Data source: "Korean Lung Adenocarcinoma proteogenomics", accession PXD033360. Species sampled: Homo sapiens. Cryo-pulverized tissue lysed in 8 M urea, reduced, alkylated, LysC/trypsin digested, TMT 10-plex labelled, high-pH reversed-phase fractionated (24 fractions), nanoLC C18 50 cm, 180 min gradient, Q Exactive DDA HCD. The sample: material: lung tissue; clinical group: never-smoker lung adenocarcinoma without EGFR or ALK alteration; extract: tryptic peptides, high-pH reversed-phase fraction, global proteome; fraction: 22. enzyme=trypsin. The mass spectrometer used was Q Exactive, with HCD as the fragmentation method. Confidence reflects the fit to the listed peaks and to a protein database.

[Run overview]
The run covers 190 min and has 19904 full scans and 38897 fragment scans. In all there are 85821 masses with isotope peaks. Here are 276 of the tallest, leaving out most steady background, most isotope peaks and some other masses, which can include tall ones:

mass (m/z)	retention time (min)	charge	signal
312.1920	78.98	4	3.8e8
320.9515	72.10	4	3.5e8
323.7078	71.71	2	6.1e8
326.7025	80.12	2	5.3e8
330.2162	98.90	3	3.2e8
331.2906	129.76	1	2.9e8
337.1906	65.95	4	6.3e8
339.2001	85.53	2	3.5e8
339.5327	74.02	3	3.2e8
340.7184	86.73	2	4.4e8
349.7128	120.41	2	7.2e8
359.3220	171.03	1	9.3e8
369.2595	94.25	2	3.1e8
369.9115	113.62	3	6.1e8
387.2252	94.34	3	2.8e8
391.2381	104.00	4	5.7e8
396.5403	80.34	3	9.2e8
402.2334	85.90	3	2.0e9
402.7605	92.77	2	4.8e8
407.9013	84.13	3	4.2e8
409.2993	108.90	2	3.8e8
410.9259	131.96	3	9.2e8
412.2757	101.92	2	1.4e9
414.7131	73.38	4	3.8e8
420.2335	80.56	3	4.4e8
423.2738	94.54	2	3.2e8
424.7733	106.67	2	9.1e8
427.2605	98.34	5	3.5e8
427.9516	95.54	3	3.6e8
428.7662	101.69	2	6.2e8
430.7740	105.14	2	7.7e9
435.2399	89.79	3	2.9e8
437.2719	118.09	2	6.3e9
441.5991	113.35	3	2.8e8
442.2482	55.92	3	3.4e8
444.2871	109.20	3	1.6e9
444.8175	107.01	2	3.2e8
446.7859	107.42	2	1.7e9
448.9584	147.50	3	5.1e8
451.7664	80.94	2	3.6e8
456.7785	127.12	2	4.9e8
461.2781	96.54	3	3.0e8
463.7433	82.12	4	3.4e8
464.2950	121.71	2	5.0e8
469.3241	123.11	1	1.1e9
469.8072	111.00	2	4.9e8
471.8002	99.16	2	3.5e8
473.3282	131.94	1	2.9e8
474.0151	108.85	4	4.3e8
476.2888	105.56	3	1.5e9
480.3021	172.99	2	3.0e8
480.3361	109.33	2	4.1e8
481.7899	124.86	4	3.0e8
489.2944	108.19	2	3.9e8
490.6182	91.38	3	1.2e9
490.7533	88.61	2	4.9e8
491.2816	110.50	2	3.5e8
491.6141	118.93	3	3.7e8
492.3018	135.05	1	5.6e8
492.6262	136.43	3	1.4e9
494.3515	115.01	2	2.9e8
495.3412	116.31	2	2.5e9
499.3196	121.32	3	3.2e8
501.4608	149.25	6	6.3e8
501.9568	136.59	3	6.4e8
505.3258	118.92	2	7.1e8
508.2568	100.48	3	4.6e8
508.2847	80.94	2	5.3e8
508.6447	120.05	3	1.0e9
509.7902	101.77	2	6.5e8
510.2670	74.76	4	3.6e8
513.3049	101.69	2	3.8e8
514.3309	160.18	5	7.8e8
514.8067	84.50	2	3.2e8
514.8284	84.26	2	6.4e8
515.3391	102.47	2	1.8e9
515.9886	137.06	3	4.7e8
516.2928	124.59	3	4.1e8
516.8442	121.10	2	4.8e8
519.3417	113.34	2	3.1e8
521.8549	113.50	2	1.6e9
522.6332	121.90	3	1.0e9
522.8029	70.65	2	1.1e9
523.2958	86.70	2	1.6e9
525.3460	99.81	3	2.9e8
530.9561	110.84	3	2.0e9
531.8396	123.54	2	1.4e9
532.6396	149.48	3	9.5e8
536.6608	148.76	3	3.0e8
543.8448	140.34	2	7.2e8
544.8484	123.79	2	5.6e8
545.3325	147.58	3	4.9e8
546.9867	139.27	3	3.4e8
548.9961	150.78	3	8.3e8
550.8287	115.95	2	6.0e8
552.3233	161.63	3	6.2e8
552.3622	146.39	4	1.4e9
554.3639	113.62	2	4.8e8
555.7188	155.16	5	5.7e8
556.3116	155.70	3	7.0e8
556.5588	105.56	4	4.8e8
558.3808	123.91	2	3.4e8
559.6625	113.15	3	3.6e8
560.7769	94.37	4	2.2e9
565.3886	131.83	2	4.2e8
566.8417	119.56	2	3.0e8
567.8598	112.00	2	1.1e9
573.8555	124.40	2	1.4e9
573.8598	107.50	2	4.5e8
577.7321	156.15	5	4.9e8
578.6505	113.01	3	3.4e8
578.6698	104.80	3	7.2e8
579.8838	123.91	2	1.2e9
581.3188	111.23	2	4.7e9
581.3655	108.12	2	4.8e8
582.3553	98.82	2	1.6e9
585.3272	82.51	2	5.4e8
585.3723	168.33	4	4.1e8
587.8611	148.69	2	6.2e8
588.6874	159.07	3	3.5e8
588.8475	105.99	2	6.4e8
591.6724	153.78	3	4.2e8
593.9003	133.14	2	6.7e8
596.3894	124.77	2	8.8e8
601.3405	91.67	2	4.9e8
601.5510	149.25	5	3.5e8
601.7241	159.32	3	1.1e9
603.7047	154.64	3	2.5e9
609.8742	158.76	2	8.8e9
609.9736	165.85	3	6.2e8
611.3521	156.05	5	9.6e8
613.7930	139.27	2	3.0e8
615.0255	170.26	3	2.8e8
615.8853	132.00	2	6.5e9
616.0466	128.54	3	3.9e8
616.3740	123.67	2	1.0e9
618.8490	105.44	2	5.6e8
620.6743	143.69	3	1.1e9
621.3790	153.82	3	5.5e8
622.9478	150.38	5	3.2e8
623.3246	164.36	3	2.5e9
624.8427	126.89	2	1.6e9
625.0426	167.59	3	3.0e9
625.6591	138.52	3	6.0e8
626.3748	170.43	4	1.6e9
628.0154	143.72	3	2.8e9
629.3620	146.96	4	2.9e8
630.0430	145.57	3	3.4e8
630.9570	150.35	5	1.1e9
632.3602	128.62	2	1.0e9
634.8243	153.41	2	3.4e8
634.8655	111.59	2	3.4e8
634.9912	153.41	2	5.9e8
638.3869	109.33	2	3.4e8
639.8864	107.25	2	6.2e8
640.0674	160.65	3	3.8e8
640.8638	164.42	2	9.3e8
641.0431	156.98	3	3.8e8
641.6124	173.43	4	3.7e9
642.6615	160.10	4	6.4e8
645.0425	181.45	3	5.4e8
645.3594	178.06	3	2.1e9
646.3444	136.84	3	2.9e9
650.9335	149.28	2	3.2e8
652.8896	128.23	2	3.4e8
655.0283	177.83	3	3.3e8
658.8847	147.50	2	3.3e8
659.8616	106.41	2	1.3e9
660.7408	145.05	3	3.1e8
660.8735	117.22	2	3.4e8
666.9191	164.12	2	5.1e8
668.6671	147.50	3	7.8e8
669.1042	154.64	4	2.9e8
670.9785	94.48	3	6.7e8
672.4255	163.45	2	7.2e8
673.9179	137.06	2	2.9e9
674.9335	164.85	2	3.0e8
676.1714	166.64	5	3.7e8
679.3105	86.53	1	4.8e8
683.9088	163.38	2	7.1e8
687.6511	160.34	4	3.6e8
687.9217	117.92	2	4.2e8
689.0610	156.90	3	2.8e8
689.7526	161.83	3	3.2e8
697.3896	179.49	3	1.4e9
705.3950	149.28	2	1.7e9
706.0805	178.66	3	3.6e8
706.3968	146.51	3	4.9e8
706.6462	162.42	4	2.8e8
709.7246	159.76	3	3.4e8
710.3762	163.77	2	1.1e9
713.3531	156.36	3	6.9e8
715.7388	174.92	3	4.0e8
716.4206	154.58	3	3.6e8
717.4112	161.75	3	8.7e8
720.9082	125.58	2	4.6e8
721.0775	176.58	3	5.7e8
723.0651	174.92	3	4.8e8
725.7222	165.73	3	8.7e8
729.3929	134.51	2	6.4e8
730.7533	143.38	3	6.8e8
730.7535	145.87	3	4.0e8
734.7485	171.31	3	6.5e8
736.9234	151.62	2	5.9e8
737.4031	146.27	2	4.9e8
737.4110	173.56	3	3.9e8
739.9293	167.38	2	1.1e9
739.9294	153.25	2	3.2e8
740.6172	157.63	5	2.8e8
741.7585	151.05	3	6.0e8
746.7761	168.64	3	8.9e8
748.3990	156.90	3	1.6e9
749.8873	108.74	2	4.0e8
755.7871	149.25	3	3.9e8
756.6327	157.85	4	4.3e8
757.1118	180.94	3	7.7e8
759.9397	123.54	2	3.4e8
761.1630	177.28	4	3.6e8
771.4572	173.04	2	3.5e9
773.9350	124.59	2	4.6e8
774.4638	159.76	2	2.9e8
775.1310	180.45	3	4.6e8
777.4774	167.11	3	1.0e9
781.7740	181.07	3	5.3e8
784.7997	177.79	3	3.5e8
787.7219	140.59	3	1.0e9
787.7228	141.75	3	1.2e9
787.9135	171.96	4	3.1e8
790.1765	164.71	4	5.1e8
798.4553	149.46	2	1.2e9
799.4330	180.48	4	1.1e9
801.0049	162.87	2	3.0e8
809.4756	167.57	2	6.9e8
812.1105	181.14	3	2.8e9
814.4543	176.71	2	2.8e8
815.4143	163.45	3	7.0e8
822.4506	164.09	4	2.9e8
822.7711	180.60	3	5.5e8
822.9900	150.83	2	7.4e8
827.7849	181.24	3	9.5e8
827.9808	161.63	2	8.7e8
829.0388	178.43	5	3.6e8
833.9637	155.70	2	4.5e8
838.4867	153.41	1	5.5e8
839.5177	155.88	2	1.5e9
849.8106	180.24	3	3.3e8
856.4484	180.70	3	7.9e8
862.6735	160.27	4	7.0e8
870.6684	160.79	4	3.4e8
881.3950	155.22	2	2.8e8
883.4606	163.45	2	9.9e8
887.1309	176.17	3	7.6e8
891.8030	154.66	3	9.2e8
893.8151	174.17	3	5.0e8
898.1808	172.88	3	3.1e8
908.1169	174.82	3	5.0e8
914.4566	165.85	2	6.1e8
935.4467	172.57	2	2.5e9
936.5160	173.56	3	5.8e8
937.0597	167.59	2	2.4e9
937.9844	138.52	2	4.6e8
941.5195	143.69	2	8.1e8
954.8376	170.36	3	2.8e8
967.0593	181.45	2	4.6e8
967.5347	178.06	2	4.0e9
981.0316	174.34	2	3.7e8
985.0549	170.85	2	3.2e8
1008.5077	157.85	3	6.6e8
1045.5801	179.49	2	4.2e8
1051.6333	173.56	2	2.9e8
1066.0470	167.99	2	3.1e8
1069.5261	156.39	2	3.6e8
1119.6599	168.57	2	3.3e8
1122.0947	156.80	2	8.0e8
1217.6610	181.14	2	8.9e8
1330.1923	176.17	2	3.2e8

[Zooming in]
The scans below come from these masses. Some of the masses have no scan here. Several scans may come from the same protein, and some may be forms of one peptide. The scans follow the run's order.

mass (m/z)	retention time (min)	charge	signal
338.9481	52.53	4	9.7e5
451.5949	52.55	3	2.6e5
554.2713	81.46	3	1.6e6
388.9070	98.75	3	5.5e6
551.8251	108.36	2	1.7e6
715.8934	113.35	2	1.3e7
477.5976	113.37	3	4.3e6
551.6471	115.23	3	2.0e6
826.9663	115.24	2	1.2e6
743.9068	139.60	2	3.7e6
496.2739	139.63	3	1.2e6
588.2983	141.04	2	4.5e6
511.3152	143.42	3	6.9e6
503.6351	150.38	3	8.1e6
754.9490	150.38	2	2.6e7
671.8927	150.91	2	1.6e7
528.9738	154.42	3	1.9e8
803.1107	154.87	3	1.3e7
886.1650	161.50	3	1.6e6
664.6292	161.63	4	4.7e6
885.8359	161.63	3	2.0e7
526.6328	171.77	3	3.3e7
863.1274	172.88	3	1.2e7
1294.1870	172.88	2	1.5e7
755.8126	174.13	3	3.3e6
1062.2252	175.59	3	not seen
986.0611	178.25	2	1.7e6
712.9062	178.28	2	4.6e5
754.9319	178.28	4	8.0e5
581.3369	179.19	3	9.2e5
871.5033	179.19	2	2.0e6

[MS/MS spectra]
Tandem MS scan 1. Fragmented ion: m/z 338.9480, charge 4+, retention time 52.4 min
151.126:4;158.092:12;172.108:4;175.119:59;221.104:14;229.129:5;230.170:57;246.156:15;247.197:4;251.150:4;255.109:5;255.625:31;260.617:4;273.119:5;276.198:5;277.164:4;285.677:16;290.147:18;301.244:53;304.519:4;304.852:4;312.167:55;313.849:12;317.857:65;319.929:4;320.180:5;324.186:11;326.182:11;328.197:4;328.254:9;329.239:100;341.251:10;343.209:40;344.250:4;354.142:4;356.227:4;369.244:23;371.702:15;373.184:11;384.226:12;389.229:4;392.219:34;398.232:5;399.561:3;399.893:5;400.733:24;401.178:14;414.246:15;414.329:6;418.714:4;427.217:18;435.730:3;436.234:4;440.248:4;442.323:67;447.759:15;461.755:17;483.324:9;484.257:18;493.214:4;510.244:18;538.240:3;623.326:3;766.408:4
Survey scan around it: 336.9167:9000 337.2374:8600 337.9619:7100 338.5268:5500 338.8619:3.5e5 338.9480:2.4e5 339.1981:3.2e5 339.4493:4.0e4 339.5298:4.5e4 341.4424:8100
Marked peaks: 175.119 is y1; 230.170 is intact tag; 343.209 is y3; 392.219 is b5++; 484.257 is y9++; 427.217 is y8-NH3++; 461.755 is b6-NH3++; 285.677 is y5++; 371.702 is y7++; 414.246 is y4; 246.156 is y2; 158.092 is y1-NH3; 313.849 is b6+++; 326.182 is y3-NH3; 483.324 is b2; 229.129 is y6+++; 766.408 is b5-NH3; 436.234 is y8++ 13C; 277.164 is y5-NH3++; 172.108 is y3++; 435.730 is y8++
Top hit: [+229.1629]-RPQGDRAPAR
Confidence in the match: 99%

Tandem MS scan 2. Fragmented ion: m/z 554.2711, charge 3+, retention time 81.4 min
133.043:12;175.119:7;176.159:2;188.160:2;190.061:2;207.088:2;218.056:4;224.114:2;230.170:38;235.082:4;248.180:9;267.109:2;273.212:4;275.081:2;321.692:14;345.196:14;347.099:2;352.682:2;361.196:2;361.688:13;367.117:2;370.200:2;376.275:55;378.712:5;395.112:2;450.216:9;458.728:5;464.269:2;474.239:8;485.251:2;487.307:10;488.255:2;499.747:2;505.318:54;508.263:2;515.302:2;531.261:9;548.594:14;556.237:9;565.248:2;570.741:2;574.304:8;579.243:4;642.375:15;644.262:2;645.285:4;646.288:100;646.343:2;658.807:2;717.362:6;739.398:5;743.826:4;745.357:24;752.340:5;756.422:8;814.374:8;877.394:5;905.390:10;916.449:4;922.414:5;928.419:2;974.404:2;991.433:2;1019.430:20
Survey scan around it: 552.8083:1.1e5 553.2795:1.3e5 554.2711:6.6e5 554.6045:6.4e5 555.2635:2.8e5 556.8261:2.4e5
Marked peaks: 646.288 is b4; 376.275 is y1; 505.318 is y2; 230.170 is intact tag; 745.357 is b5; 1019.430 is b7; 642.375 is y3; 345.196 is b1; 548.594 is precursor-NH3+++; 321.692 is y3++; 133.043 is imm. C(cam); 905.390 is b6; 487.307 is y2-H2O; 531.261 is b3; 450.216 is y5-NH3++; 756.422 is y4; 474.239 is b2; 717.362 is a5; 378.712 is y4++; 739.398 is y4-NH3; 458.728 is y5++; 877.394 is a6; 916.449 is y5; 991.433 is a7; 267.109 is int HE; 275.081 is int C[+57.0215]N; 370.200 is y4-NH3++; 508.263 is y6++; 499.747 is y6-NH3++; 658.807 is y9++
Top hit: [+229.1629]-DEGDVC[+57.0215]NHEK[+229.1629]
Confidence in the match: 99%

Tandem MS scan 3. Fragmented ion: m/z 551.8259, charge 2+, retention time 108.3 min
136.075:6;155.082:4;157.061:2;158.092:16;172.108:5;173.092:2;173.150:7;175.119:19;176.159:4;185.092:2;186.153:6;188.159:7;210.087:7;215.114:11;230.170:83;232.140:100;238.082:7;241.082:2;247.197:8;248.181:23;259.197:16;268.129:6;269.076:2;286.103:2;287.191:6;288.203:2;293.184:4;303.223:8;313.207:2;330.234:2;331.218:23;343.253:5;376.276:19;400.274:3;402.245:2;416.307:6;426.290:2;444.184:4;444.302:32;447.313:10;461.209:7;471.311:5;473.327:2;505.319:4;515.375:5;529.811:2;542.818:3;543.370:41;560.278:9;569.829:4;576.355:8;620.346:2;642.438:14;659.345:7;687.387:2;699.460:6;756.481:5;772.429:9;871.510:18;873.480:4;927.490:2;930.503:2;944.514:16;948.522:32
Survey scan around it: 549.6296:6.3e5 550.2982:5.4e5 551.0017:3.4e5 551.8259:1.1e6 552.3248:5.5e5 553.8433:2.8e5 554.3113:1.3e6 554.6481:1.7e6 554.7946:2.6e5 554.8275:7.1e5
Marked peaks: 232.140 is y2; 230.170 is intact tag; 543.370 is b3; 444.302 is b2; 331.218 is b1; 175.119 is y1; 871.510 is b7; 158.092 is y1-NH3; 642.438 is b4; 215.114 is y2-NH3; 772.429 is y8; 560.278 is y6; 303.223 is a1; 659.345 is y7; 461.209 is y5; 416.307 is a2; 699.460 is b5; 756.481 is b6; 515.375 is a3; 444.184 is y5-NH3; 542.818 is precursor-H2O++; 426.290 is b2-H2O
Top hit: [+229.1629]-TLVVGGDGR
Confidence in the match: 99%

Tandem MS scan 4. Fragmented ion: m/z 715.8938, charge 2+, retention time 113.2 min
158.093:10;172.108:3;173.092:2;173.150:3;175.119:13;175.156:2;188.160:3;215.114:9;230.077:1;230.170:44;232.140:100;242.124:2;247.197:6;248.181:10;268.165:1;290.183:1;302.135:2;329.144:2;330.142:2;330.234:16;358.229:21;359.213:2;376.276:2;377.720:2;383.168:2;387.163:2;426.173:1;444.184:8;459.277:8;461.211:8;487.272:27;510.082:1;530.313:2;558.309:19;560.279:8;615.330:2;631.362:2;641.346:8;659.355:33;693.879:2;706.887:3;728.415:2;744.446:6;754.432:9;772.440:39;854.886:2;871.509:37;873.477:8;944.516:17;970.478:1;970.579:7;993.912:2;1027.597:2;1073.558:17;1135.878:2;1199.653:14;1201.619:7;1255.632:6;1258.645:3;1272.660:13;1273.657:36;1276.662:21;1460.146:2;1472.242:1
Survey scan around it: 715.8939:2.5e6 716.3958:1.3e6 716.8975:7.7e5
Compared with scan 3, the neutral mass is about 328.14 Da heavier. Recurring here: scan 3's y1, y2, y5 and y6. Shifted by that mass: scan 3's b1 to 659.355 (b4 here), b2 to 772.440 (b5 here), b3 to 871.509 (b6 here), b4 to 970.579 (b7 here), b5 to 1027.597 (b8 here).
Marked peaks: 232.140 is y2; 230.170 is intact tag; 772.440 is b5; 871.509 is b6; 659.355 is b4; 487.272 is b2; 358.229 is b1; 558.309 is b3; 944.516 is y10; 1073.558 is y11; 330.234 is a1; 1199.653 is b10; 175.119 is y1; 158.093 is y1-NH3; 215.114 is y2-NH3; 754.432 is b5-H2O; 461.211 is y5; 873.477 is y9; 444.184 is y5-NH3; 560.279 is y6; 459.277 is a2; 641.346 is b4-H2O; 970.579 is b7; 744.446 is a5; 706.887 is precursor-H2O++; 530.313 is a3; 631.362 is a4; 387.163 is y4-NH3; 1027.597 is b8; 302.135 is int EAT; 173.092 is int AT; 329.144 is int VGGD; 330.142 is y3-NH3; 230.077 is int GGD
Top hit: [+229.1629]-QEATLVVGGDGR
Confidence in the match: 99%

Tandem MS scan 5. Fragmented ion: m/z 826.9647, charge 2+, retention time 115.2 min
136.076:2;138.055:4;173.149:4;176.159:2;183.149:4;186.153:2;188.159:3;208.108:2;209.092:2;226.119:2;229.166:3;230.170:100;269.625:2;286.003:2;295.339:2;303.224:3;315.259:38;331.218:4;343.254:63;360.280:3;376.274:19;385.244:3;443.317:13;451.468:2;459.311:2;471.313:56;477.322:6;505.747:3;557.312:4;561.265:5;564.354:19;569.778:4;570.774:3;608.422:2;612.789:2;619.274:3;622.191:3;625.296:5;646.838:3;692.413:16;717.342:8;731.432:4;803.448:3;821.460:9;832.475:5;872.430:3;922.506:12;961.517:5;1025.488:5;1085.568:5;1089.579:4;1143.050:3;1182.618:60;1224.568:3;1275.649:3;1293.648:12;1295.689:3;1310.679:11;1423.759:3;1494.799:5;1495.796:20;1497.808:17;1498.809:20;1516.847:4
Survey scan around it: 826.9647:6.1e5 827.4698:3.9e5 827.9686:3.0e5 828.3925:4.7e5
Marked peaks: 230.170 is intact tag; 343.254 is b1; 1182.618 is y8; 471.313 is b2; 315.259 is a1; 376.274 is y1; 564.354 is y3; 692.413 is y4; 443.317 is a2; 922.506 is y6; 1293.648 is y9-NH3; 1310.679 is y9; 821.460 is y5; 477.322 is y2; 961.517 is b6; 1085.568 is y7; 832.475 is b5; 1089.579 is b7; 731.432 is b4; 646.838 is y9-H2O++; 803.448 is y5-H2O; 619.274 is int PYTEQ; 136.076 is imm. Y; 459.311 is y2-H2O; 226.119 is int QP
Top hit: [+229.1629]-IQPYTEQSTK[+229.1629]
Confidence in the match: 99%

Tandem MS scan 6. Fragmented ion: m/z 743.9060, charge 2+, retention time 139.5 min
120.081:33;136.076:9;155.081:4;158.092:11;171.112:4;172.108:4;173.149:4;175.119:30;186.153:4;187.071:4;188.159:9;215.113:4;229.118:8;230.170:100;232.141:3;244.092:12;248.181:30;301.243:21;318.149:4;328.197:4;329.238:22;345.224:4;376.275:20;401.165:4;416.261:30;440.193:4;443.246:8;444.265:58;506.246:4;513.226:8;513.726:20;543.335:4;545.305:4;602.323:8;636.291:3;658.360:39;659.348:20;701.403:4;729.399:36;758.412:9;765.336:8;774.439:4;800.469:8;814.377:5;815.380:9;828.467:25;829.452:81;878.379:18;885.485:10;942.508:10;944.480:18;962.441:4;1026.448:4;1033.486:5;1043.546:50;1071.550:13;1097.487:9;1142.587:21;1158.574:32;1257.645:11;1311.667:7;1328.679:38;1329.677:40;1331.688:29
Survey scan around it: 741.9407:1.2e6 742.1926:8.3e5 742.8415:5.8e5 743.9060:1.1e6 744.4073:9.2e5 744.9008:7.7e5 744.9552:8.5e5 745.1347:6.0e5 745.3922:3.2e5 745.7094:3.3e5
Marked peaks: 230.170 is intact tag; 829.452 is y9; 444.265 is b2; 1043.546 is y11; 658.360 is b4; 729.399 is b5; 1158.574 is y12; 175.119 is y1; 416.261 is y4; 828.467 is b6; 329.238 is b1; 1142.587 is b10; 301.243 is a1; 659.348 is y7; 944.480 is y10; 1071.550 is b9; 244.092 is int GGE; 158.092 is y1-NH3; 885.485 is b7; 942.508 is b8; 758.412 is y8; 800.469 is a6; 602.323 is y6; 171.112 is int AV; 543.335 is b3; 215.113 is y2-NH3; 345.224 is y3; 401.165 is int N[+0.9840]VDA; 328.197 is y3-NH3; 187.071 is int DA; 545.305 is y5; 701.403 is a5; 232.141 is y2
Top hit: [+229.1629]-VN[+0.9840]VDAVGGEALGR
Confidence in the match: 99%

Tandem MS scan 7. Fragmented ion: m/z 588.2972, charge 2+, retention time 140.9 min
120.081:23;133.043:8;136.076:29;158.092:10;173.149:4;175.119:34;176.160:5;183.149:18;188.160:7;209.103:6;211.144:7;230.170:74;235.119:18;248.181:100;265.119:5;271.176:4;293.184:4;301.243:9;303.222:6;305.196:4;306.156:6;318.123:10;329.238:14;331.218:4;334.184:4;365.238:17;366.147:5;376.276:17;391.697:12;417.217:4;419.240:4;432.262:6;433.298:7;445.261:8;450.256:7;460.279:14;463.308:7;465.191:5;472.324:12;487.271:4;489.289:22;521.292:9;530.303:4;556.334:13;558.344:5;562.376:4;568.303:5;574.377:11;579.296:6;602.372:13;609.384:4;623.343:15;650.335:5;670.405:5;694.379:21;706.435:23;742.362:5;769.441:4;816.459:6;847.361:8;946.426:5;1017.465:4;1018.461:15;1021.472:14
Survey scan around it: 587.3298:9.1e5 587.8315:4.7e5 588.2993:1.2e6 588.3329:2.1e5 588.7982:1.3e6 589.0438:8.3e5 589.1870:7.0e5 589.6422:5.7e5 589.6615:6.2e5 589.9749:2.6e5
Marked peaks: 230.170 is intact tag; 175.119 is y1; 136.076 is imm. Y; 120.081 is imm. F; 694.379 is b4; 623.343 is b3; 460.279 is b2; 329.238 is b1; 318.123 is y2-NH3; 158.092 is y1-NH3; 301.243 is a1; 847.361 is y6; 133.043 is imm. C(cam); 579.296 is precursor-H2O++; 465.191 is y3-NH3; 366.147 is int MYA
Top hit: [+229.1629]-VMYAFC[+57.0215]R
Confidence in the match: 98%

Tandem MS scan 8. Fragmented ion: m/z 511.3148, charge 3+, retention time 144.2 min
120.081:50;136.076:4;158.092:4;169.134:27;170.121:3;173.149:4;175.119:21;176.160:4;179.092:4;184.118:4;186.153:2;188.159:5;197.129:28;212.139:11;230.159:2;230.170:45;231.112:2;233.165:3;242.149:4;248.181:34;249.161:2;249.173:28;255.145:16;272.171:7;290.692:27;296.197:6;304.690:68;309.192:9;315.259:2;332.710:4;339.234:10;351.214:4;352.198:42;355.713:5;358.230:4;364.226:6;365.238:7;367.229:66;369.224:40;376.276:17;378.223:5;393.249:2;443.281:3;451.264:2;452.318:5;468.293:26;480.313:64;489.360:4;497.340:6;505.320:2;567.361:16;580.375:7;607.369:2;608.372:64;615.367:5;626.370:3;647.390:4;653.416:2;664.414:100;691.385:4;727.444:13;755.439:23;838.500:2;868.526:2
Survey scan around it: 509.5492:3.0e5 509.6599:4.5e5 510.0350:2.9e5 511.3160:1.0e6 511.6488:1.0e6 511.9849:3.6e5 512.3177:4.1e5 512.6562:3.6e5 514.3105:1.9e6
Marked peaks: 664.414 is y6; 304.690 is b3++; 367.229 is b1; 480.313 is b2; 608.372 is b3; 120.081 is imm. F; 230.170 is intact tag; 352.198 is y3-NH3; 369.224 is y3; 197.129 is int PV; 169.134 is int PV-CO; 468.293 is y4; 755.439 is b4; 175.119 is y1; 255.145 is y2-NH3; 567.361 is y5; 727.444 is a4; 339.234 is a1; 580.375 is a3; 272.171 is y2; 296.197 is int PVV; 378.223 is b4++; 452.318 is a2; 351.214 is y3-H2O; 242.149 is int LQ; 332.710 is y6++; 647.390 is y6-NH3; 158.092 is y1-NH3; 184.118 is b1++; 868.526 is b5; 451.264 is y4-NH3; 393.249 is int PVVP
Top hit: [+229.1629]-HLQFIPVVPPR
Confidence in the match: 99%

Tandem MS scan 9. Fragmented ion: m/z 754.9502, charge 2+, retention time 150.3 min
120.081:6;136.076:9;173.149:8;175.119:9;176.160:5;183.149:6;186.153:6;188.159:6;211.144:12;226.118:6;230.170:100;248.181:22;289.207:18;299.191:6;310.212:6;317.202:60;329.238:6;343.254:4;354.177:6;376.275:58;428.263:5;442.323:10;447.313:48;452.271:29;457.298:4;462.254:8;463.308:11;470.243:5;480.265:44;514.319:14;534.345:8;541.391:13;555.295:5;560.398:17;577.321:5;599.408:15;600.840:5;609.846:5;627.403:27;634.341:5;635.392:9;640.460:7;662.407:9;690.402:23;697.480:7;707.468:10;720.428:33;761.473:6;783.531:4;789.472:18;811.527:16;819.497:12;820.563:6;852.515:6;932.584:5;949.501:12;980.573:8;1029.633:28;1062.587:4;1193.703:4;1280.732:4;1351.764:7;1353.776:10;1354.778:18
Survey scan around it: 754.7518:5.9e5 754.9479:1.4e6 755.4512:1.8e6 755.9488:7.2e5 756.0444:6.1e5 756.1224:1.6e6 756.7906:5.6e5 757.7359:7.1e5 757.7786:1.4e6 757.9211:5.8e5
Marked peaks: 230.170 is intact tag; 317.202 is b1; 376.275 is y1; 447.313 is y2; 480.265 is b2; 720.428 is y4; 452.271 is a2; 1029.633 is y7; 690.402 is b4; 789.472 is b5; 289.207 is a1; 560.398 is y3; 211.144 is int PL; 949.501 is b6; 819.497 is y5; 662.407 is a4; 136.076 is imm. Y; 462.254 is b2-H2O; 310.212 is int PLV; 183.149 is int PL-CO; 761.473 is a5; 470.243 is int PLVC[+57.0215]; 577.321 is b3; 932.584 is y6; 1062.587 is b7
Top hit: [+229.1629]-SYPLVC[+57.0215]IAK[+229.1629]
Confidence in the match: 99%

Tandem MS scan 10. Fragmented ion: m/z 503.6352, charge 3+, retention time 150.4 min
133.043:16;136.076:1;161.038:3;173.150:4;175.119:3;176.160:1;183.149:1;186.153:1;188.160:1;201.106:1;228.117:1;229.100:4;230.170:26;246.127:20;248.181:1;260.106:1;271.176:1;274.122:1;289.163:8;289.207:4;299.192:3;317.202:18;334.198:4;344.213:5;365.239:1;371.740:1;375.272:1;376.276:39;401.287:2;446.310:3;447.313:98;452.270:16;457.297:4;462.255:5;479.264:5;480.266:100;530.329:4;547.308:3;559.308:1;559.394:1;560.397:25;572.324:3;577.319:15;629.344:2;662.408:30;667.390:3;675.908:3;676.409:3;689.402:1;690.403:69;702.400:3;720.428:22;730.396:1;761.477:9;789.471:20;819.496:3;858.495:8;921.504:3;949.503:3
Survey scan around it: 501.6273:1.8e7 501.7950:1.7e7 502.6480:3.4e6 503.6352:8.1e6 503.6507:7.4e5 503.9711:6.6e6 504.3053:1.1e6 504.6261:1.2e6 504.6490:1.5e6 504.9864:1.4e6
Same neutral mass as scan 9, in a different charge state and at about the same time. The peaks in common include that scan's b4, b5, b6, y1, y2, y3, y4 and y5.
Marked peaks: 480.266 is b2; 447.313 is y2; 690.403 is b4; 376.276 is y1; 662.408 is a4; 230.170 is intact tag; 560.397 is y3; 720.428 is y4; 789.471 is b5; 246.127 is int C[+57.0215]I-CO; 317.202 is b1; 133.043 is imm. C(cam); 452.270 is a2; 577.319 is b3; 761.477 is a5; 462.255 is b2-H2O; 289.207 is a1; 921.504 is a6; 819.496 is y5; 949.503 is b6; 274.122 is int C[+57.0215]I; 260.106 is int VC[+57.0215]; 136.076 is imm. Y; 559.308 is b3-H2O
Top hit: [+229.1629]-SYPLVC[+57.0215]IAK[+229.1629]
Confidence in the match: 99%

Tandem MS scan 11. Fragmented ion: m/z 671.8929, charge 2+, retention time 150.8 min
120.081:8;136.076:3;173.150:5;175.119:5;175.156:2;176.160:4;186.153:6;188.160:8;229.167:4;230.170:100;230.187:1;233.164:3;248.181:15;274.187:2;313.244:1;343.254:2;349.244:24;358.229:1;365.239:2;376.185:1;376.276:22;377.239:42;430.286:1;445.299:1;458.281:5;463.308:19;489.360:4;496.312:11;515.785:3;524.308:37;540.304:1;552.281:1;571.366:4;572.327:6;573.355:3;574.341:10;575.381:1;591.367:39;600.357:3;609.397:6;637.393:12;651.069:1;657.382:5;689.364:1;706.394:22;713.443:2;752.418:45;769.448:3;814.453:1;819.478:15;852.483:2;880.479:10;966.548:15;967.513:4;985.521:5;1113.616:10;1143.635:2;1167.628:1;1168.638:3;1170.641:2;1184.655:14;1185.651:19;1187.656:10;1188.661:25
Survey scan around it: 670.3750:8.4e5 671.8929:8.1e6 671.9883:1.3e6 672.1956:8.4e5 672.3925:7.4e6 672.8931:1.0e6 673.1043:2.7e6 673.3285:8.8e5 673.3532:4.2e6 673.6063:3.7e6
Marked peaks: 230.170 is intact tag; 752.418 is b4; 377.239 is b1; 591.367 is y3; 524.308 is b2; 349.244 is a1; 706.394 is y4; 376.276 is y1; 463.308 is y2; 819.478 is y5; 966.548 is y6; 637.393 is b3; 496.312 is a2; 574.341 is y3-NH3; 880.479 is b5; 120.081 is imm. F; 609.397 is a3; 967.513 is b6; 573.355 is y3-H2O; 852.483 is a5; 376.185 is int FID; 689.364 is y4-NH3; 445.299 is y2-H2O
Top hit: [+229.1629]-FFIDQSK[+229.1629]
Confidence in the match: 99%

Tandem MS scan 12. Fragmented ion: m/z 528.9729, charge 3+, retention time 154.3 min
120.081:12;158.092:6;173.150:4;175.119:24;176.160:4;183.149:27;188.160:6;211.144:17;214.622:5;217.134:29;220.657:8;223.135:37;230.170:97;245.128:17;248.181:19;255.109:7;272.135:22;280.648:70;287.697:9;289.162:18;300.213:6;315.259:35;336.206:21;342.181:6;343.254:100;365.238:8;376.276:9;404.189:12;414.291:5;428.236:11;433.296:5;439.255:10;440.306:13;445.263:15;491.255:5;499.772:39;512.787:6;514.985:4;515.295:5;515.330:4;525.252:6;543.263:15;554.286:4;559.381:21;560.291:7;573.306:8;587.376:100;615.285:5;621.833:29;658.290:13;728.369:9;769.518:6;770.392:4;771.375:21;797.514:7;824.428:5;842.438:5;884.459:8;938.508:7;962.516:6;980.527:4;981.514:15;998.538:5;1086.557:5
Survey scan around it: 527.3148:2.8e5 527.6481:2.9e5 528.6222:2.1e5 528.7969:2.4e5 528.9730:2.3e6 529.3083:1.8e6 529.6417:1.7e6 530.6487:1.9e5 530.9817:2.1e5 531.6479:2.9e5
Marked peaks: 343.254 is b1; 587.376 is b3; 230.170 is intact tag; 280.648 is y4++; 499.772 is y8++; 223.135 is y3++; 315.259 is a1; 621.833 is y10++; 217.134 is int PF-CO; 183.149 is int PI-CO; 175.119 is y1; 272.135 is y2-NH3; 559.381 is a3; 771.375 is y6-NH3; 289.162 is y2; 211.144 is int PI; 245.128 is int PF; 981.514 is y8-NH3; 543.263 is y4-NH3; 445.263 is y3; 658.290 is y5-NH3; 440.306 is b2; 120.081 is imm. F; 428.236 is y3-NH3; 439.255 is int PIID; 884.459 is y7-NH3; 573.306 is y9++; 797.514 is b5; 560.291 is y4; 769.518 is a5; 158.092 is y1-NH3; 342.181 is int PFP; 998.538 is y8; 214.622 is y3-NH3++; 491.255 is y8-NH3++; 980.527 is y8-H2O; 554.286 is int PIIDD; 770.392 is y6-H2O
Top hit: [+229.1629]-LPFPIIDDRNR
Confidence in the match: 99%

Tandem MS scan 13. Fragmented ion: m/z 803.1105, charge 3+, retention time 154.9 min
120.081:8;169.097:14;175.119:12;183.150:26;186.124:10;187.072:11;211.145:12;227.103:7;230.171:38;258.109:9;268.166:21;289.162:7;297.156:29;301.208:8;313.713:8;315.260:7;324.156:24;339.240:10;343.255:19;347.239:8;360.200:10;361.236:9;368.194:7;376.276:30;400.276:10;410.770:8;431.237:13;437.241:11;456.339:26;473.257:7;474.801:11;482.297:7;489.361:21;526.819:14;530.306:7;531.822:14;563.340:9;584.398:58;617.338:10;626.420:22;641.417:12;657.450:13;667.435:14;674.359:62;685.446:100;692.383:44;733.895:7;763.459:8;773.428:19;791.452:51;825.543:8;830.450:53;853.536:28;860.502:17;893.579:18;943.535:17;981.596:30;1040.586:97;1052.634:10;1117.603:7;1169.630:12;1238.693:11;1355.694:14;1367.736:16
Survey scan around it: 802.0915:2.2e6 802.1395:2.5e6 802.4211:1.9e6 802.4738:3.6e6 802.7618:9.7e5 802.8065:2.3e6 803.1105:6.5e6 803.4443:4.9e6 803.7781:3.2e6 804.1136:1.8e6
Marked peaks: 685.446 is b4; 1040.586 is y12; 674.359 is y8; 584.398 is b3; 830.450 is y10; 230.171 is intact tag; 981.596 is b7; 297.156 is int PAQ; 853.536 is b6; 456.339 is b2; 183.150 is int PL-CO; 268.166 is int PLG; 773.428 is y9; 343.255 is b1; 943.535 is y11; 1367.736 is b11; 169.097 is int PA; 667.435 is b4-H2O; 1355.694 is y15; 431.237 is y5; 657.450 is a4; 1169.630 is y13; 211.145 is int PL; 175.119 is y1; 1238.693 is b10; 187.072 is int GE; 360.200 is y4; 1052.634 is b8; 617.338 is y7; 258.109 is int AGE; 825.543 is a6; 530.306 is y6; 227.103 is int EP; 368.194 is int PAQA; 315.260 is a1; 289.162 is y3
Top hit: [+229.1629]-LLQTPAQAGEEPLGVGSVAAGGR
Confidence in the match: 99%

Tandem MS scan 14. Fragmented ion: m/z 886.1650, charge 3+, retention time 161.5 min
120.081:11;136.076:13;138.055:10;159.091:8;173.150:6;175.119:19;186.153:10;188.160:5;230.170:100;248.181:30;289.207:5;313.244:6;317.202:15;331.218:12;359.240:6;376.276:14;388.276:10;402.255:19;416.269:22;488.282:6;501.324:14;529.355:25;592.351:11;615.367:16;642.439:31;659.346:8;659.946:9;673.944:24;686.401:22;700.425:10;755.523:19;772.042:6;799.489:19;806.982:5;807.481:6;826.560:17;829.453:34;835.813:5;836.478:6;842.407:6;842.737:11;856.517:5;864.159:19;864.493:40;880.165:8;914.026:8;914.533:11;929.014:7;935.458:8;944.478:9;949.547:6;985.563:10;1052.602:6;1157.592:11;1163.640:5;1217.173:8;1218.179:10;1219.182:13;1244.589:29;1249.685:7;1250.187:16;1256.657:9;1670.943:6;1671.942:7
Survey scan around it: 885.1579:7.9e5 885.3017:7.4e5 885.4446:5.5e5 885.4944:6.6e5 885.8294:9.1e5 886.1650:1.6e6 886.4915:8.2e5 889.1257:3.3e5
Marked peaks: 230.170 is intact tag; 829.453 is y9; 686.401 is b5; 799.489 is b6; 175.119 is y1; 402.255 is b2; 615.367 is b4; 501.324 is b3; 331.218 is b1; 914.533 is b13++ 13C; 1157.592 is y12; 700.425 is b9++; 985.563 is b7; 1256.657 is y13; 944.478 is y10; 880.165 is precursor-NH3+++; 159.091 is imm. W; 914.026 is b13++; 659.346 is y7; 1671.942 is y15 13C; 929.014 is y16++; 807.481 is b11++ 13C; 1670.943 is y15; 949.547 is b14++; 806.982 is b11++; 856.517 is b12++
Top hit: [+229.1629]-TAVNALWGK[+229.1629]VNVDAVGGEALGR via the M+1 peak
Confidence in the match: 90%

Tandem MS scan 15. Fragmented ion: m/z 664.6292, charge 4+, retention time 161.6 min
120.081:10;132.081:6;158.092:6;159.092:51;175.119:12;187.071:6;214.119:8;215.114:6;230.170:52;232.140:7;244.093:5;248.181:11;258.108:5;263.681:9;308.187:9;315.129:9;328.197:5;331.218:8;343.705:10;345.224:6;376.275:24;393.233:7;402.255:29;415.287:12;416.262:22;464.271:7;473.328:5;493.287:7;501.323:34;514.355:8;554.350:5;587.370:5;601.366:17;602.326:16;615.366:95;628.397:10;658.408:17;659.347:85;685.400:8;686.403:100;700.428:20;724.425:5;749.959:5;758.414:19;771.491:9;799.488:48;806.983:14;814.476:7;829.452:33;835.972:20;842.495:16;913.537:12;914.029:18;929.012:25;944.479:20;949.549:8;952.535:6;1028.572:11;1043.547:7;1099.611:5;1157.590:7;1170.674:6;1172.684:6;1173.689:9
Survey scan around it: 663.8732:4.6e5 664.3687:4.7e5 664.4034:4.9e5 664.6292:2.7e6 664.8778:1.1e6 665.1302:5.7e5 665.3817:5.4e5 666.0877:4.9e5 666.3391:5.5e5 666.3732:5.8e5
Compared with scan 6, this peptide measures about 1168.69 Da heavier. Shared peaks include that scan's y3, y4, y6, y7, y8, y9, y10 and y11.
Marked peaks: 686.403 is b5; 615.366 is b4; 659.347 is y7; 230.170 is intact tag; 159.092 is imm. W; 799.488 is b6; 501.323 is b3; 829.452 is y9; 402.255 is b2; 929.012 is y16++; 416.262 is y4; 700.428 is b9++; 835.972 is y15++; 944.479 is y10; 758.414 is y8; 914.029 is b13++; 601.366 is int WGK[+229.1629]; 658.408 is a5; 602.326 is y6; 806.983 is b11++; 175.119 is y1; 415.287 is int GK[+229.1629]; 628.397 is int GK[+229.1629]VN; 315.129 is int GGEA; 771.491 is a6; 331.218 is b1; 949.549 is b14++; 514.355 is int GK[+229.1629]V; 214.119 is int VN; 232.140 is y2; 1157.590 is y12; 1043.547 is y11; 158.092 is y1-NH3; 187.071 is int DA; 215.114 is y2-NH3; 345.224 is y3; 244.093 is int GGE; 328.197 is y3-NH3; 749.959 is b10++; 587.370 is a4; 473.328 is a3; 258.108 is int GEA
Top hit: [+229.1629]-TAVNALWGK[+229.1629]VNVDAVGGEALGR
Confidence in the match: 99%

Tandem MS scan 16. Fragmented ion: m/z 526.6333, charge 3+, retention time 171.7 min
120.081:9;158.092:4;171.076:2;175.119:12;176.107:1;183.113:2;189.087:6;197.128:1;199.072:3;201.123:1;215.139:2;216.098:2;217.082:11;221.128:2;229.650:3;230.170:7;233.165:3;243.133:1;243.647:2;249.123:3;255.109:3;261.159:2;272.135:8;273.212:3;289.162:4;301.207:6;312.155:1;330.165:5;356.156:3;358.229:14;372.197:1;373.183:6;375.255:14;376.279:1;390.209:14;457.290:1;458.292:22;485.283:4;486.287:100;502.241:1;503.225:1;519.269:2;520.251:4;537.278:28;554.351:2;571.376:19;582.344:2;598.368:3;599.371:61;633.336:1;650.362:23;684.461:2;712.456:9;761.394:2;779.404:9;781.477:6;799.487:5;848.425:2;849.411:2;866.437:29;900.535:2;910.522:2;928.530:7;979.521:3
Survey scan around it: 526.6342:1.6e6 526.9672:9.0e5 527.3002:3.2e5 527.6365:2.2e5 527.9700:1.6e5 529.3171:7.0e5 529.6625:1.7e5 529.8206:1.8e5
Marked peaks: 486.287 is b3; 599.371 is b4; 866.437 is y7; 537.278 is y4; 650.362 is y5; 458.292 is a3; 571.376 is a4; 390.209 is y3; 358.229 is b2; 175.119 is y1; 217.082 is int SE; 712.456 is b5; 120.081 is imm. F; 779.404 is y6; 272.135 is y2-NH3; 230.170 is intact tag; 928.530 is b7; 781.477 is b6-H2O; 301.207 is b1; 373.183 is y3-NH3; 189.087 is int SE-CO; 799.487 is b6; 330.165 is int LSE; 289.162 is y2; 520.251 is y4-NH3; 158.092 is y1-NH3; 199.072 is int SE-H2O; 979.521 is y8; 233.165 is int LF-CO; 249.123 is int FT; 273.212 is a1; 216.098 is int TN; 519.269 is y4-H2O; 848.425 is y7-H2O; 761.394 is y6-H2O; 215.139 is int EL-CO; 684.461 is a5; 849.411 is y7-NH3; 261.159 is int LF; 900.535 is a7; 582.344 is b4-NH3; 910.522 is b7-H2O; 183.113 is int LS-H2O; 221.128 is int FT-CO; 312.155 is int LSE-H2O; 633.336 is y5-NH3; 201.123 is int LS; 372.197 is y3-H2O; 243.133 is int EL
Top hit: [+229.1629]-AGQLLSELFTNR
Confidence in the match: 75%
Lower-ranked matches: [+229.1629]-AGQLISELFTNR - 25%

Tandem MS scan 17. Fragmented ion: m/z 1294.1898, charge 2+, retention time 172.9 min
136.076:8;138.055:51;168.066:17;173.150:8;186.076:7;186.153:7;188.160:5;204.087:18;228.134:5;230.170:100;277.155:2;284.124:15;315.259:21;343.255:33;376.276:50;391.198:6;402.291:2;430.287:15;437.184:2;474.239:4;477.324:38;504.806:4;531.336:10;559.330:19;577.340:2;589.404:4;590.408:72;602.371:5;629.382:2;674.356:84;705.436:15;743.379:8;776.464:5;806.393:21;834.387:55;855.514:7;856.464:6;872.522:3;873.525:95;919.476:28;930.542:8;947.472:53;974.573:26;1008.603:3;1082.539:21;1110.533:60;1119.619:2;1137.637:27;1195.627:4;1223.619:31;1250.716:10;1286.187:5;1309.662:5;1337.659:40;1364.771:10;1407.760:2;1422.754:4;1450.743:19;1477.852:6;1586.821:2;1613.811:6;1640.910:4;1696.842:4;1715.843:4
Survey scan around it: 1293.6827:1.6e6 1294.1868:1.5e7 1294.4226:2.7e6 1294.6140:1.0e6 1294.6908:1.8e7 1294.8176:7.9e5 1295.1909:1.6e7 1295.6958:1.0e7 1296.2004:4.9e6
Marked peaks: 230.170 is intact tag; 873.525 is y6; 674.356 is b4; 590.408 is y3; 1110.533 is b7; 834.387 is b5; 947.472 is b6; 376.276 is y1; 1337.659 is b9; 477.324 is y2; 343.255 is b1; 1223.619 is b8; 919.476 is a6; 1137.637 is y8; 974.573 is y7; 1082.539 is a7; 806.393 is a5; 315.259 is a1; 559.330 is b3; 1450.743 is b10; 284.124 is int PAD; 430.287 is b2; 705.436 is y4; 1250.716 is y9; 531.336 is a3; 1364.771 is y10; 136.076 is imm. Y; 855.514 is y6-H2O; 1613.811 is b11; 1477.852 is y11; 391.198 is int YLN; 228.134 is int LN; 1309.662 is a9; 1640.910 is y12; 1195.627 is a8; 1422.754 is a10; 1696.842 is b12-H2O; 277.155 is int LY; 1119.619 is y8-H2O; 402.291 is a2; 437.184 is int C[+57.0215]LY
Top hit: [+229.1629]-LSEDC[+57.0215]LYLNIYTPADLTK[+229.1629]
Confidence in the match: 99%

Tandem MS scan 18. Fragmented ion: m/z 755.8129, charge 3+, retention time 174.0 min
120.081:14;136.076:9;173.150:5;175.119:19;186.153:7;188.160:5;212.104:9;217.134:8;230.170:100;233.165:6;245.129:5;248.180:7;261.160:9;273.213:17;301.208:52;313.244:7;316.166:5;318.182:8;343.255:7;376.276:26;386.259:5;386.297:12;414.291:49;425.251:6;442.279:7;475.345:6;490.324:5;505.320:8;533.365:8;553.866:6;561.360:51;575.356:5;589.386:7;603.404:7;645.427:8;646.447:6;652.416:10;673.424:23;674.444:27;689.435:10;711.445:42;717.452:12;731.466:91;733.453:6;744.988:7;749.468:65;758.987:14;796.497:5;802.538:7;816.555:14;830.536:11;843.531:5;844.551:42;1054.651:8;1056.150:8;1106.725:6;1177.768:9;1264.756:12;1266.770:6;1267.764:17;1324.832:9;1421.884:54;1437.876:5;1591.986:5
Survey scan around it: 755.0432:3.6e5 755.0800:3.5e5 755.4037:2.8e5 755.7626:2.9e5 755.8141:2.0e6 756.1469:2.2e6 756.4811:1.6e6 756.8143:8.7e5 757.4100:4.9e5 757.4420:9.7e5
Marked peaks: 230.170 is intact tag; 731.466 is b5; 749.468 is y7; 1421.884 is y11; 301.208 is b1; 561.360 is b3; 414.291 is b2; 844.551 is b6; 711.445 is y11++; 674.444 is b4; 673.424 is int PFAK[+229.1629]; 175.119 is y1; 273.213 is a1; 816.555 is a6; 758.987 is b10++; 120.081 is imm. F; 386.297 is a2; 652.416 is y6; 1324.832 is y10; 1177.768 is y9; 261.160 is int IF; 318.182 is int FLG; 217.134 is int PF-CO; 533.365 is a3; 589.386 is y9++; 442.279 is y4; 646.447 is a4; 233.165 is int IF-CO; 553.866 is y8++; 1106.725 is y8; 425.251 is y4-NH3; 1591.986 is y13; 245.129 is int PF; 796.497 is y13++; 316.166 is int PFA; 575.356 is int PPLGPL
Top hit: [+229.1629]-AIFLGIPFAK[+229.1629]PPLGPLR
Confidence in the match: 99%

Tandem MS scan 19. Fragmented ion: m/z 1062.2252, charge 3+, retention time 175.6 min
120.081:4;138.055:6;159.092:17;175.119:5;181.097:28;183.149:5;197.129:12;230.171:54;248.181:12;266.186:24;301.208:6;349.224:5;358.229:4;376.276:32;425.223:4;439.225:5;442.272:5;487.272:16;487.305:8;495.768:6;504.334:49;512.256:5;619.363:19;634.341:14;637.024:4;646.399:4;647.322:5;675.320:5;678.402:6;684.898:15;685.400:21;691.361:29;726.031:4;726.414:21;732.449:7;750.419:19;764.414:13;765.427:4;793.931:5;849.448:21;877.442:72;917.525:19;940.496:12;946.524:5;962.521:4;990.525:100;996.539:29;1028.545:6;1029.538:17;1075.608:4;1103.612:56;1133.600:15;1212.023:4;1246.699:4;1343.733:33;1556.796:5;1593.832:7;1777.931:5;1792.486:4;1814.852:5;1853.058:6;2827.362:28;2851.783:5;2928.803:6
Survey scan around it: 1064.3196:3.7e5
Marked peaks: 990.525 is b6; 877.442 is b5; 1103.612 is b7; 230.171 is intact tag; 504.334 is y2; 1343.733 is y10; 376.276 is y1; 691.361 is b4; 849.448 is a5; 619.363 is y3; 917.525 is y6; 159.092 is imm. W; 1029.538 is y7-NH3; 487.272 is b2; 1133.600 is y8; 634.341 is b3; 487.305 is y2-NH3; 1593.832 is y12; 732.449 is y4; 1777.931 is b13-CH4SO; 358.229 is b1; 120.081 is imm. F; 1075.608 is a7
Top hit: [+229.1629]-QEFGWLIPM[+15.9949]LMSYPLSEGQLDQK[+229.1629]
Confidence in the match: 60%
Lower-ranked matches: [+229.1629]-QEFGWLIPMLM[+15.9949]SYPLSEGQLDQK[+229.1629] - 35%

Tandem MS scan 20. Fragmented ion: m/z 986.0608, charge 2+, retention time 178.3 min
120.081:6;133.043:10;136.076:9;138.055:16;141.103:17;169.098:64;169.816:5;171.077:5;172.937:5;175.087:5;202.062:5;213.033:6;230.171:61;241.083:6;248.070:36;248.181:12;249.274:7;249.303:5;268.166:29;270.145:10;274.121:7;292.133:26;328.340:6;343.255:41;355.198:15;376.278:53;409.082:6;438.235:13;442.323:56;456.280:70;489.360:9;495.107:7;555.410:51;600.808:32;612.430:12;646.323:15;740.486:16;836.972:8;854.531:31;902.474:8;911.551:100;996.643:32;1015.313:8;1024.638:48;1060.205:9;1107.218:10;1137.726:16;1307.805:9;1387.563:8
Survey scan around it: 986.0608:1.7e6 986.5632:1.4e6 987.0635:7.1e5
Marked peaks: 911.551 is b7; 169.098 is int PA; 230.171 is intact tag; 442.323 is b2; 555.410 is b3; 1024.638 is b8; 343.255 is b1; 248.070 is int SC[+57.0215]; 996.643 is a8; 854.531 is b6; 268.166 is int PAV; 292.133 is y2; 141.103 is int PA-CO; 740.486 is b5; 1137.726 is b9; 355.198 is int PAVS; 646.323 is y6; 612.430 is b4; 133.043 is imm. C(cam); 270.145 is int TPA; 274.121 is y2-H2O
Top hit: [+229.1629]-LVIGQNGILSTPAVSC[+57.0215]I
Confidence in the match: 99%

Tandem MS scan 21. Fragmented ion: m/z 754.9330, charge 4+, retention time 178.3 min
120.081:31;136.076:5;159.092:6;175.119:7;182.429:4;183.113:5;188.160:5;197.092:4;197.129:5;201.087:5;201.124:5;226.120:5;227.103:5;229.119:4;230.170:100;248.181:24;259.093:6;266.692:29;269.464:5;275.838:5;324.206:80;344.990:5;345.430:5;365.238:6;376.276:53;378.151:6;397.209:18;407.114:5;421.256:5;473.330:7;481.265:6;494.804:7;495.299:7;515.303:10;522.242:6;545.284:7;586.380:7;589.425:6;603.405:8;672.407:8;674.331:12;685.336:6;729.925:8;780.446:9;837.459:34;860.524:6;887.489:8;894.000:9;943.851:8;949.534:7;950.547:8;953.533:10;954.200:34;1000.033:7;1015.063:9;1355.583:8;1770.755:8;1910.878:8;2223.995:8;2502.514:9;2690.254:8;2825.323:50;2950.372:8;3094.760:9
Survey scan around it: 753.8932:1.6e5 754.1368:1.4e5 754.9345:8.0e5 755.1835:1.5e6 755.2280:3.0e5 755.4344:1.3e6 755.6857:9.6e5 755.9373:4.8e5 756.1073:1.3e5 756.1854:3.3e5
Marked peaks: 230.170 is intact tag; 324.206 is y3++; 376.276 is y1; 837.459 is b11++; 266.692 is y2++; 674.331 is b4; 894.000 is b12++; 1015.063 is b14++; 729.925 is y10++; 672.407 is y9++; 950.547 is b13++; 545.284 is b3; 494.804 is y6++; 586.380 is int LK[+229.1629]D
Top hit: [+229.1629]-NNSELSVLK[+229.1629]DDILEILDDRK[+229.1629]
Confidence in the match: 99%

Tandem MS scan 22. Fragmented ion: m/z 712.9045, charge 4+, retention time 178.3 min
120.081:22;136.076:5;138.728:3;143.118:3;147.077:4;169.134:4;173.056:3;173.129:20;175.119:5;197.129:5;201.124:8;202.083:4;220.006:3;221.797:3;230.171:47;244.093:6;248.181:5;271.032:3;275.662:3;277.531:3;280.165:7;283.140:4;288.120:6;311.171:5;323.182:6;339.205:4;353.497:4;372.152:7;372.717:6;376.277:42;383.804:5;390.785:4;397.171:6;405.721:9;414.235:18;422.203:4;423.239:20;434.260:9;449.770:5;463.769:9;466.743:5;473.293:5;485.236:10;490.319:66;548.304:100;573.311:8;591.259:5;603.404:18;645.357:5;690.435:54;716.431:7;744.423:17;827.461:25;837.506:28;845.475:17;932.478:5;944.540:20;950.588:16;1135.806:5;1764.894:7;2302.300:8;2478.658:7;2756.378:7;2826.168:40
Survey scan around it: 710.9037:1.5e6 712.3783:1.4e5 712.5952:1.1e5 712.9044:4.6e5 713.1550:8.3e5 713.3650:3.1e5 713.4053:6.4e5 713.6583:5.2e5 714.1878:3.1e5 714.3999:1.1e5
Marked peaks: 548.304 is b3; 490.319 is y2; 690.435 is y4; 230.171 is intact tag; 376.277 is y1; 837.506 is y5; 827.461 is b6-H2O; 120.081 is imm. F; 173.129 is int VT-CO; 944.540 is b7; 414.235 is int VTVN; 603.404 is y3; 744.423 is b5; 845.475 is b6; 950.588 is y6; 434.260 is b2; 201.124 is int VT; 372.152 is int N[+0.9840]GAQ; 716.431 is a5; 244.093 is int N[+0.9840]GA; 473.293 is y2-NH3; 197.129 is int PV; 311.171 is int NPV; 645.357 is b4; 169.134 is int PV-CO; 202.083 is int NS; 173.056 is int N[+0.9840]G
Top hit: [+229.1629]-GFNPVTVNSLGVLN[+0.9840]GAQLFSLNK[+229.1629]
Confidence in the match: 85%

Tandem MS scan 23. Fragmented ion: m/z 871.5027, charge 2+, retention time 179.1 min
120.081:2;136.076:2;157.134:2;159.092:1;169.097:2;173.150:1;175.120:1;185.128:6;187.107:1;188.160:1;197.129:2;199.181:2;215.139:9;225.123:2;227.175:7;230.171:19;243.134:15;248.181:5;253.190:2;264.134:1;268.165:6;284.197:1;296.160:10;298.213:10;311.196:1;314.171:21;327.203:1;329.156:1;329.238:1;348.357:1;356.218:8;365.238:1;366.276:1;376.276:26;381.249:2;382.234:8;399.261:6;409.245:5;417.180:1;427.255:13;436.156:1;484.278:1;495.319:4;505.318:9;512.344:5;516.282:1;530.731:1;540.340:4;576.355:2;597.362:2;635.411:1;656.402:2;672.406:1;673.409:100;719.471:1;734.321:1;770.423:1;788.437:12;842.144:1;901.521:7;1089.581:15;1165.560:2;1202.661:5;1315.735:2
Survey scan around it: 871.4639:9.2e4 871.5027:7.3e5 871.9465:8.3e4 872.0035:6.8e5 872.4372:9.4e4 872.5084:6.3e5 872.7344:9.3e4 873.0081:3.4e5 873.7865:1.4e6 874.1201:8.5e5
Marked peaks: 673.409 is y4; 376.276 is y1; 314.171 is b3; 230.171 is intact tag; 243.134 is b2; 1089.581 is y8; 427.255 is b4; 788.437 is y5; 298.213 is int LAI; 296.160 is b3-H2O; 505.318 is y2; 215.139 is a2; 227.175 is int IL; 901.521 is y6; 185.128 is int LA; 399.261 is a4; 409.245 is b4-H2O; 1202.661 is y9; 512.344 is a5; 540.340 is b5; 199.181 is int IL-CO; 157.134 is int LA-CO; 576.355 is y3; 225.123 is b2-H2O; 169.097 is int PA; 770.423 is y5-H2O; 417.180 is int GMLD; 635.411 is b6-H2O; 284.197 is int LLG
Top hit: ELAILLGMLDPAEK[+229.1629]
Confidence in the match: 99%

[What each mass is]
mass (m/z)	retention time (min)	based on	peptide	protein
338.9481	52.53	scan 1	[+229.1629]-RPQGDRAPAR	DAG1
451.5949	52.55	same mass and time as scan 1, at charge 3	[+229.1629]-RPQGDRAPAR	DAG1
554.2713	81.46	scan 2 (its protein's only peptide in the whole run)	[+229.1629]-DEGDVC[+57.0215]NHEK[+229.1629]	MICU1 (rests on one peptide)
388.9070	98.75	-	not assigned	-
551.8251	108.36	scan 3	[+229.1629]-TLVVGGDGR	PGM1
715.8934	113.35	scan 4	[+229.1629]-QEATLVVGGDGR	PGM1
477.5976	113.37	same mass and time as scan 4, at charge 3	[+229.1629]-QEATLVVGGDGR	PGM1
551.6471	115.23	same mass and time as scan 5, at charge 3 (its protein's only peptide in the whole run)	[+229.1629]-IQPYTEQSTK[+229.1629]	KIAA0319L (rests on one peptide)
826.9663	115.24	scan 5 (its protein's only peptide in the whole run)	[+229.1629]-IQPYTEQSTK[+229.1629]	KIAA0319L (rests on one peptide)
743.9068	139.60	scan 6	[+229.1629]-VN[+0.9840]VDAVGGEALGR	HBD (or a close relative)
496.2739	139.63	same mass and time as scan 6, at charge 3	[+229.1629]-VN[+0.9840]VDAVGGEALGR	HBD (or a close relative)
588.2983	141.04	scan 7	[+229.1629]-VMYAFC[+57.0215]R	DBNL
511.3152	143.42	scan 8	[+229.1629]-HLQFIPVVPPR	DAG1
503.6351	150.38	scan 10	[+229.1629]-SYPLVC[+57.0215]IAK[+229.1629]	CES1
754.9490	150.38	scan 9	[+229.1629]-SYPLVC[+57.0215]IAK[+229.1629]	CES1
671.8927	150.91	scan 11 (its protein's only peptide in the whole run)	[+229.1629]-FFIDQSK[+229.1629]	TRAP1 (rests on one peptide)
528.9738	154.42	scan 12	[+229.1629]-LPFPIIDDRNR	PRDX6
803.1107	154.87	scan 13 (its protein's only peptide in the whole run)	[+229.1629]-LLQTPAQAGEEPLGVGSVAAGGR	HARS1 (rests on one peptide)
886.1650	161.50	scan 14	[+229.1629]-TAVNALWGK[+229.1629]VNVDAVGGEALGR via the M+1 peak	HBD (or a close relative)
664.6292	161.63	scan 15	[+229.1629]-TAVNALWGK[+229.1629]VNVDAVGGEALGR	HBD (or a close relative)
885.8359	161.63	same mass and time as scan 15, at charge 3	[+229.1629]-TAVNALWGK[+229.1629]VNVDAVGGEALGR	HBD (or a close relative)
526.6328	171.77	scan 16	[+229.1629]-AGQLLSELFTNR (I or L uncertain)	CES1 (or a close relative)
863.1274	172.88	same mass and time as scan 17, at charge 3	[+229.1629]-LSEDC[+57.0215]LYLNIYTPADLTK[+229.1629]	CES1 (or a close relative)
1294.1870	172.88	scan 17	[+229.1629]-LSEDC[+57.0215]LYLNIYTPADLTK[+229.1629]	CES1 (or a close relative)
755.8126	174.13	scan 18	[+229.1629]-AIFLGIPFAK[+229.1629]PPLGPLR	CES1
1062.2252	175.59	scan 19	[+229.1629]-QEFGWLIPM[+15.9949]LMSYPLSEGQLDQK[+229.1629] (site uncertain)	a variant or close relative of CES1
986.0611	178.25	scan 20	[+229.1629]-LVIGQNGILSTPAVSC[+57.0215]I	PGM1
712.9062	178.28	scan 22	[+229.1629]-GFNPVTVNSLGVLN[+0.9840]GAQLFSLNK[+229.1629]	EPS8
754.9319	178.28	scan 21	[+229.1629]-NNSELSVLK[+229.1629]DDILEILDDRK[+229.1629]	EPS8
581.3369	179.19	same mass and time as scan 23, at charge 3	ELAILLGMLDPAEK[+229.1629]	PRDX6
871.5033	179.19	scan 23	ELAILLGMLDPAEK[+229.1629]	PRDX6

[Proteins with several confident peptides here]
- Scans 1 and 8: 2 peptides of Dystroglycan 1 (DAG1, Q14118). These scans cover residues 598-607 and 715-725 of its 895 residues.
- Scans 3, 4 and 20: 3 peptides of Phosphoglucomutase-1 (PGM1, P36871). These scans cover residues 53-64 and 86-102 of its 562 residues.
- Scans 6, 14 and 15: 2 peptides of Hemoglobin subunit delta (HBD, P02042). These scans cover residues 10-31 of its 147 residues.
- Scans 9, 10, 16, 17, 18 and 19: 5 peptides of Liver carboxylesterase 1 (CES1, P23141) or of its close relatives.
- Scans 12 and 23: 2 peptides of Peroxiredoxin-6 (PRDX6, P30041). These scans cover residues 98-122 of its 224 residues.
- Scans 21 and 22: 2 peptides of Epidermal growth factor receptor kinase substrate 8 (EPS8, Q12929). These scans cover residues 546-565 and 738-760 of its 822 residues.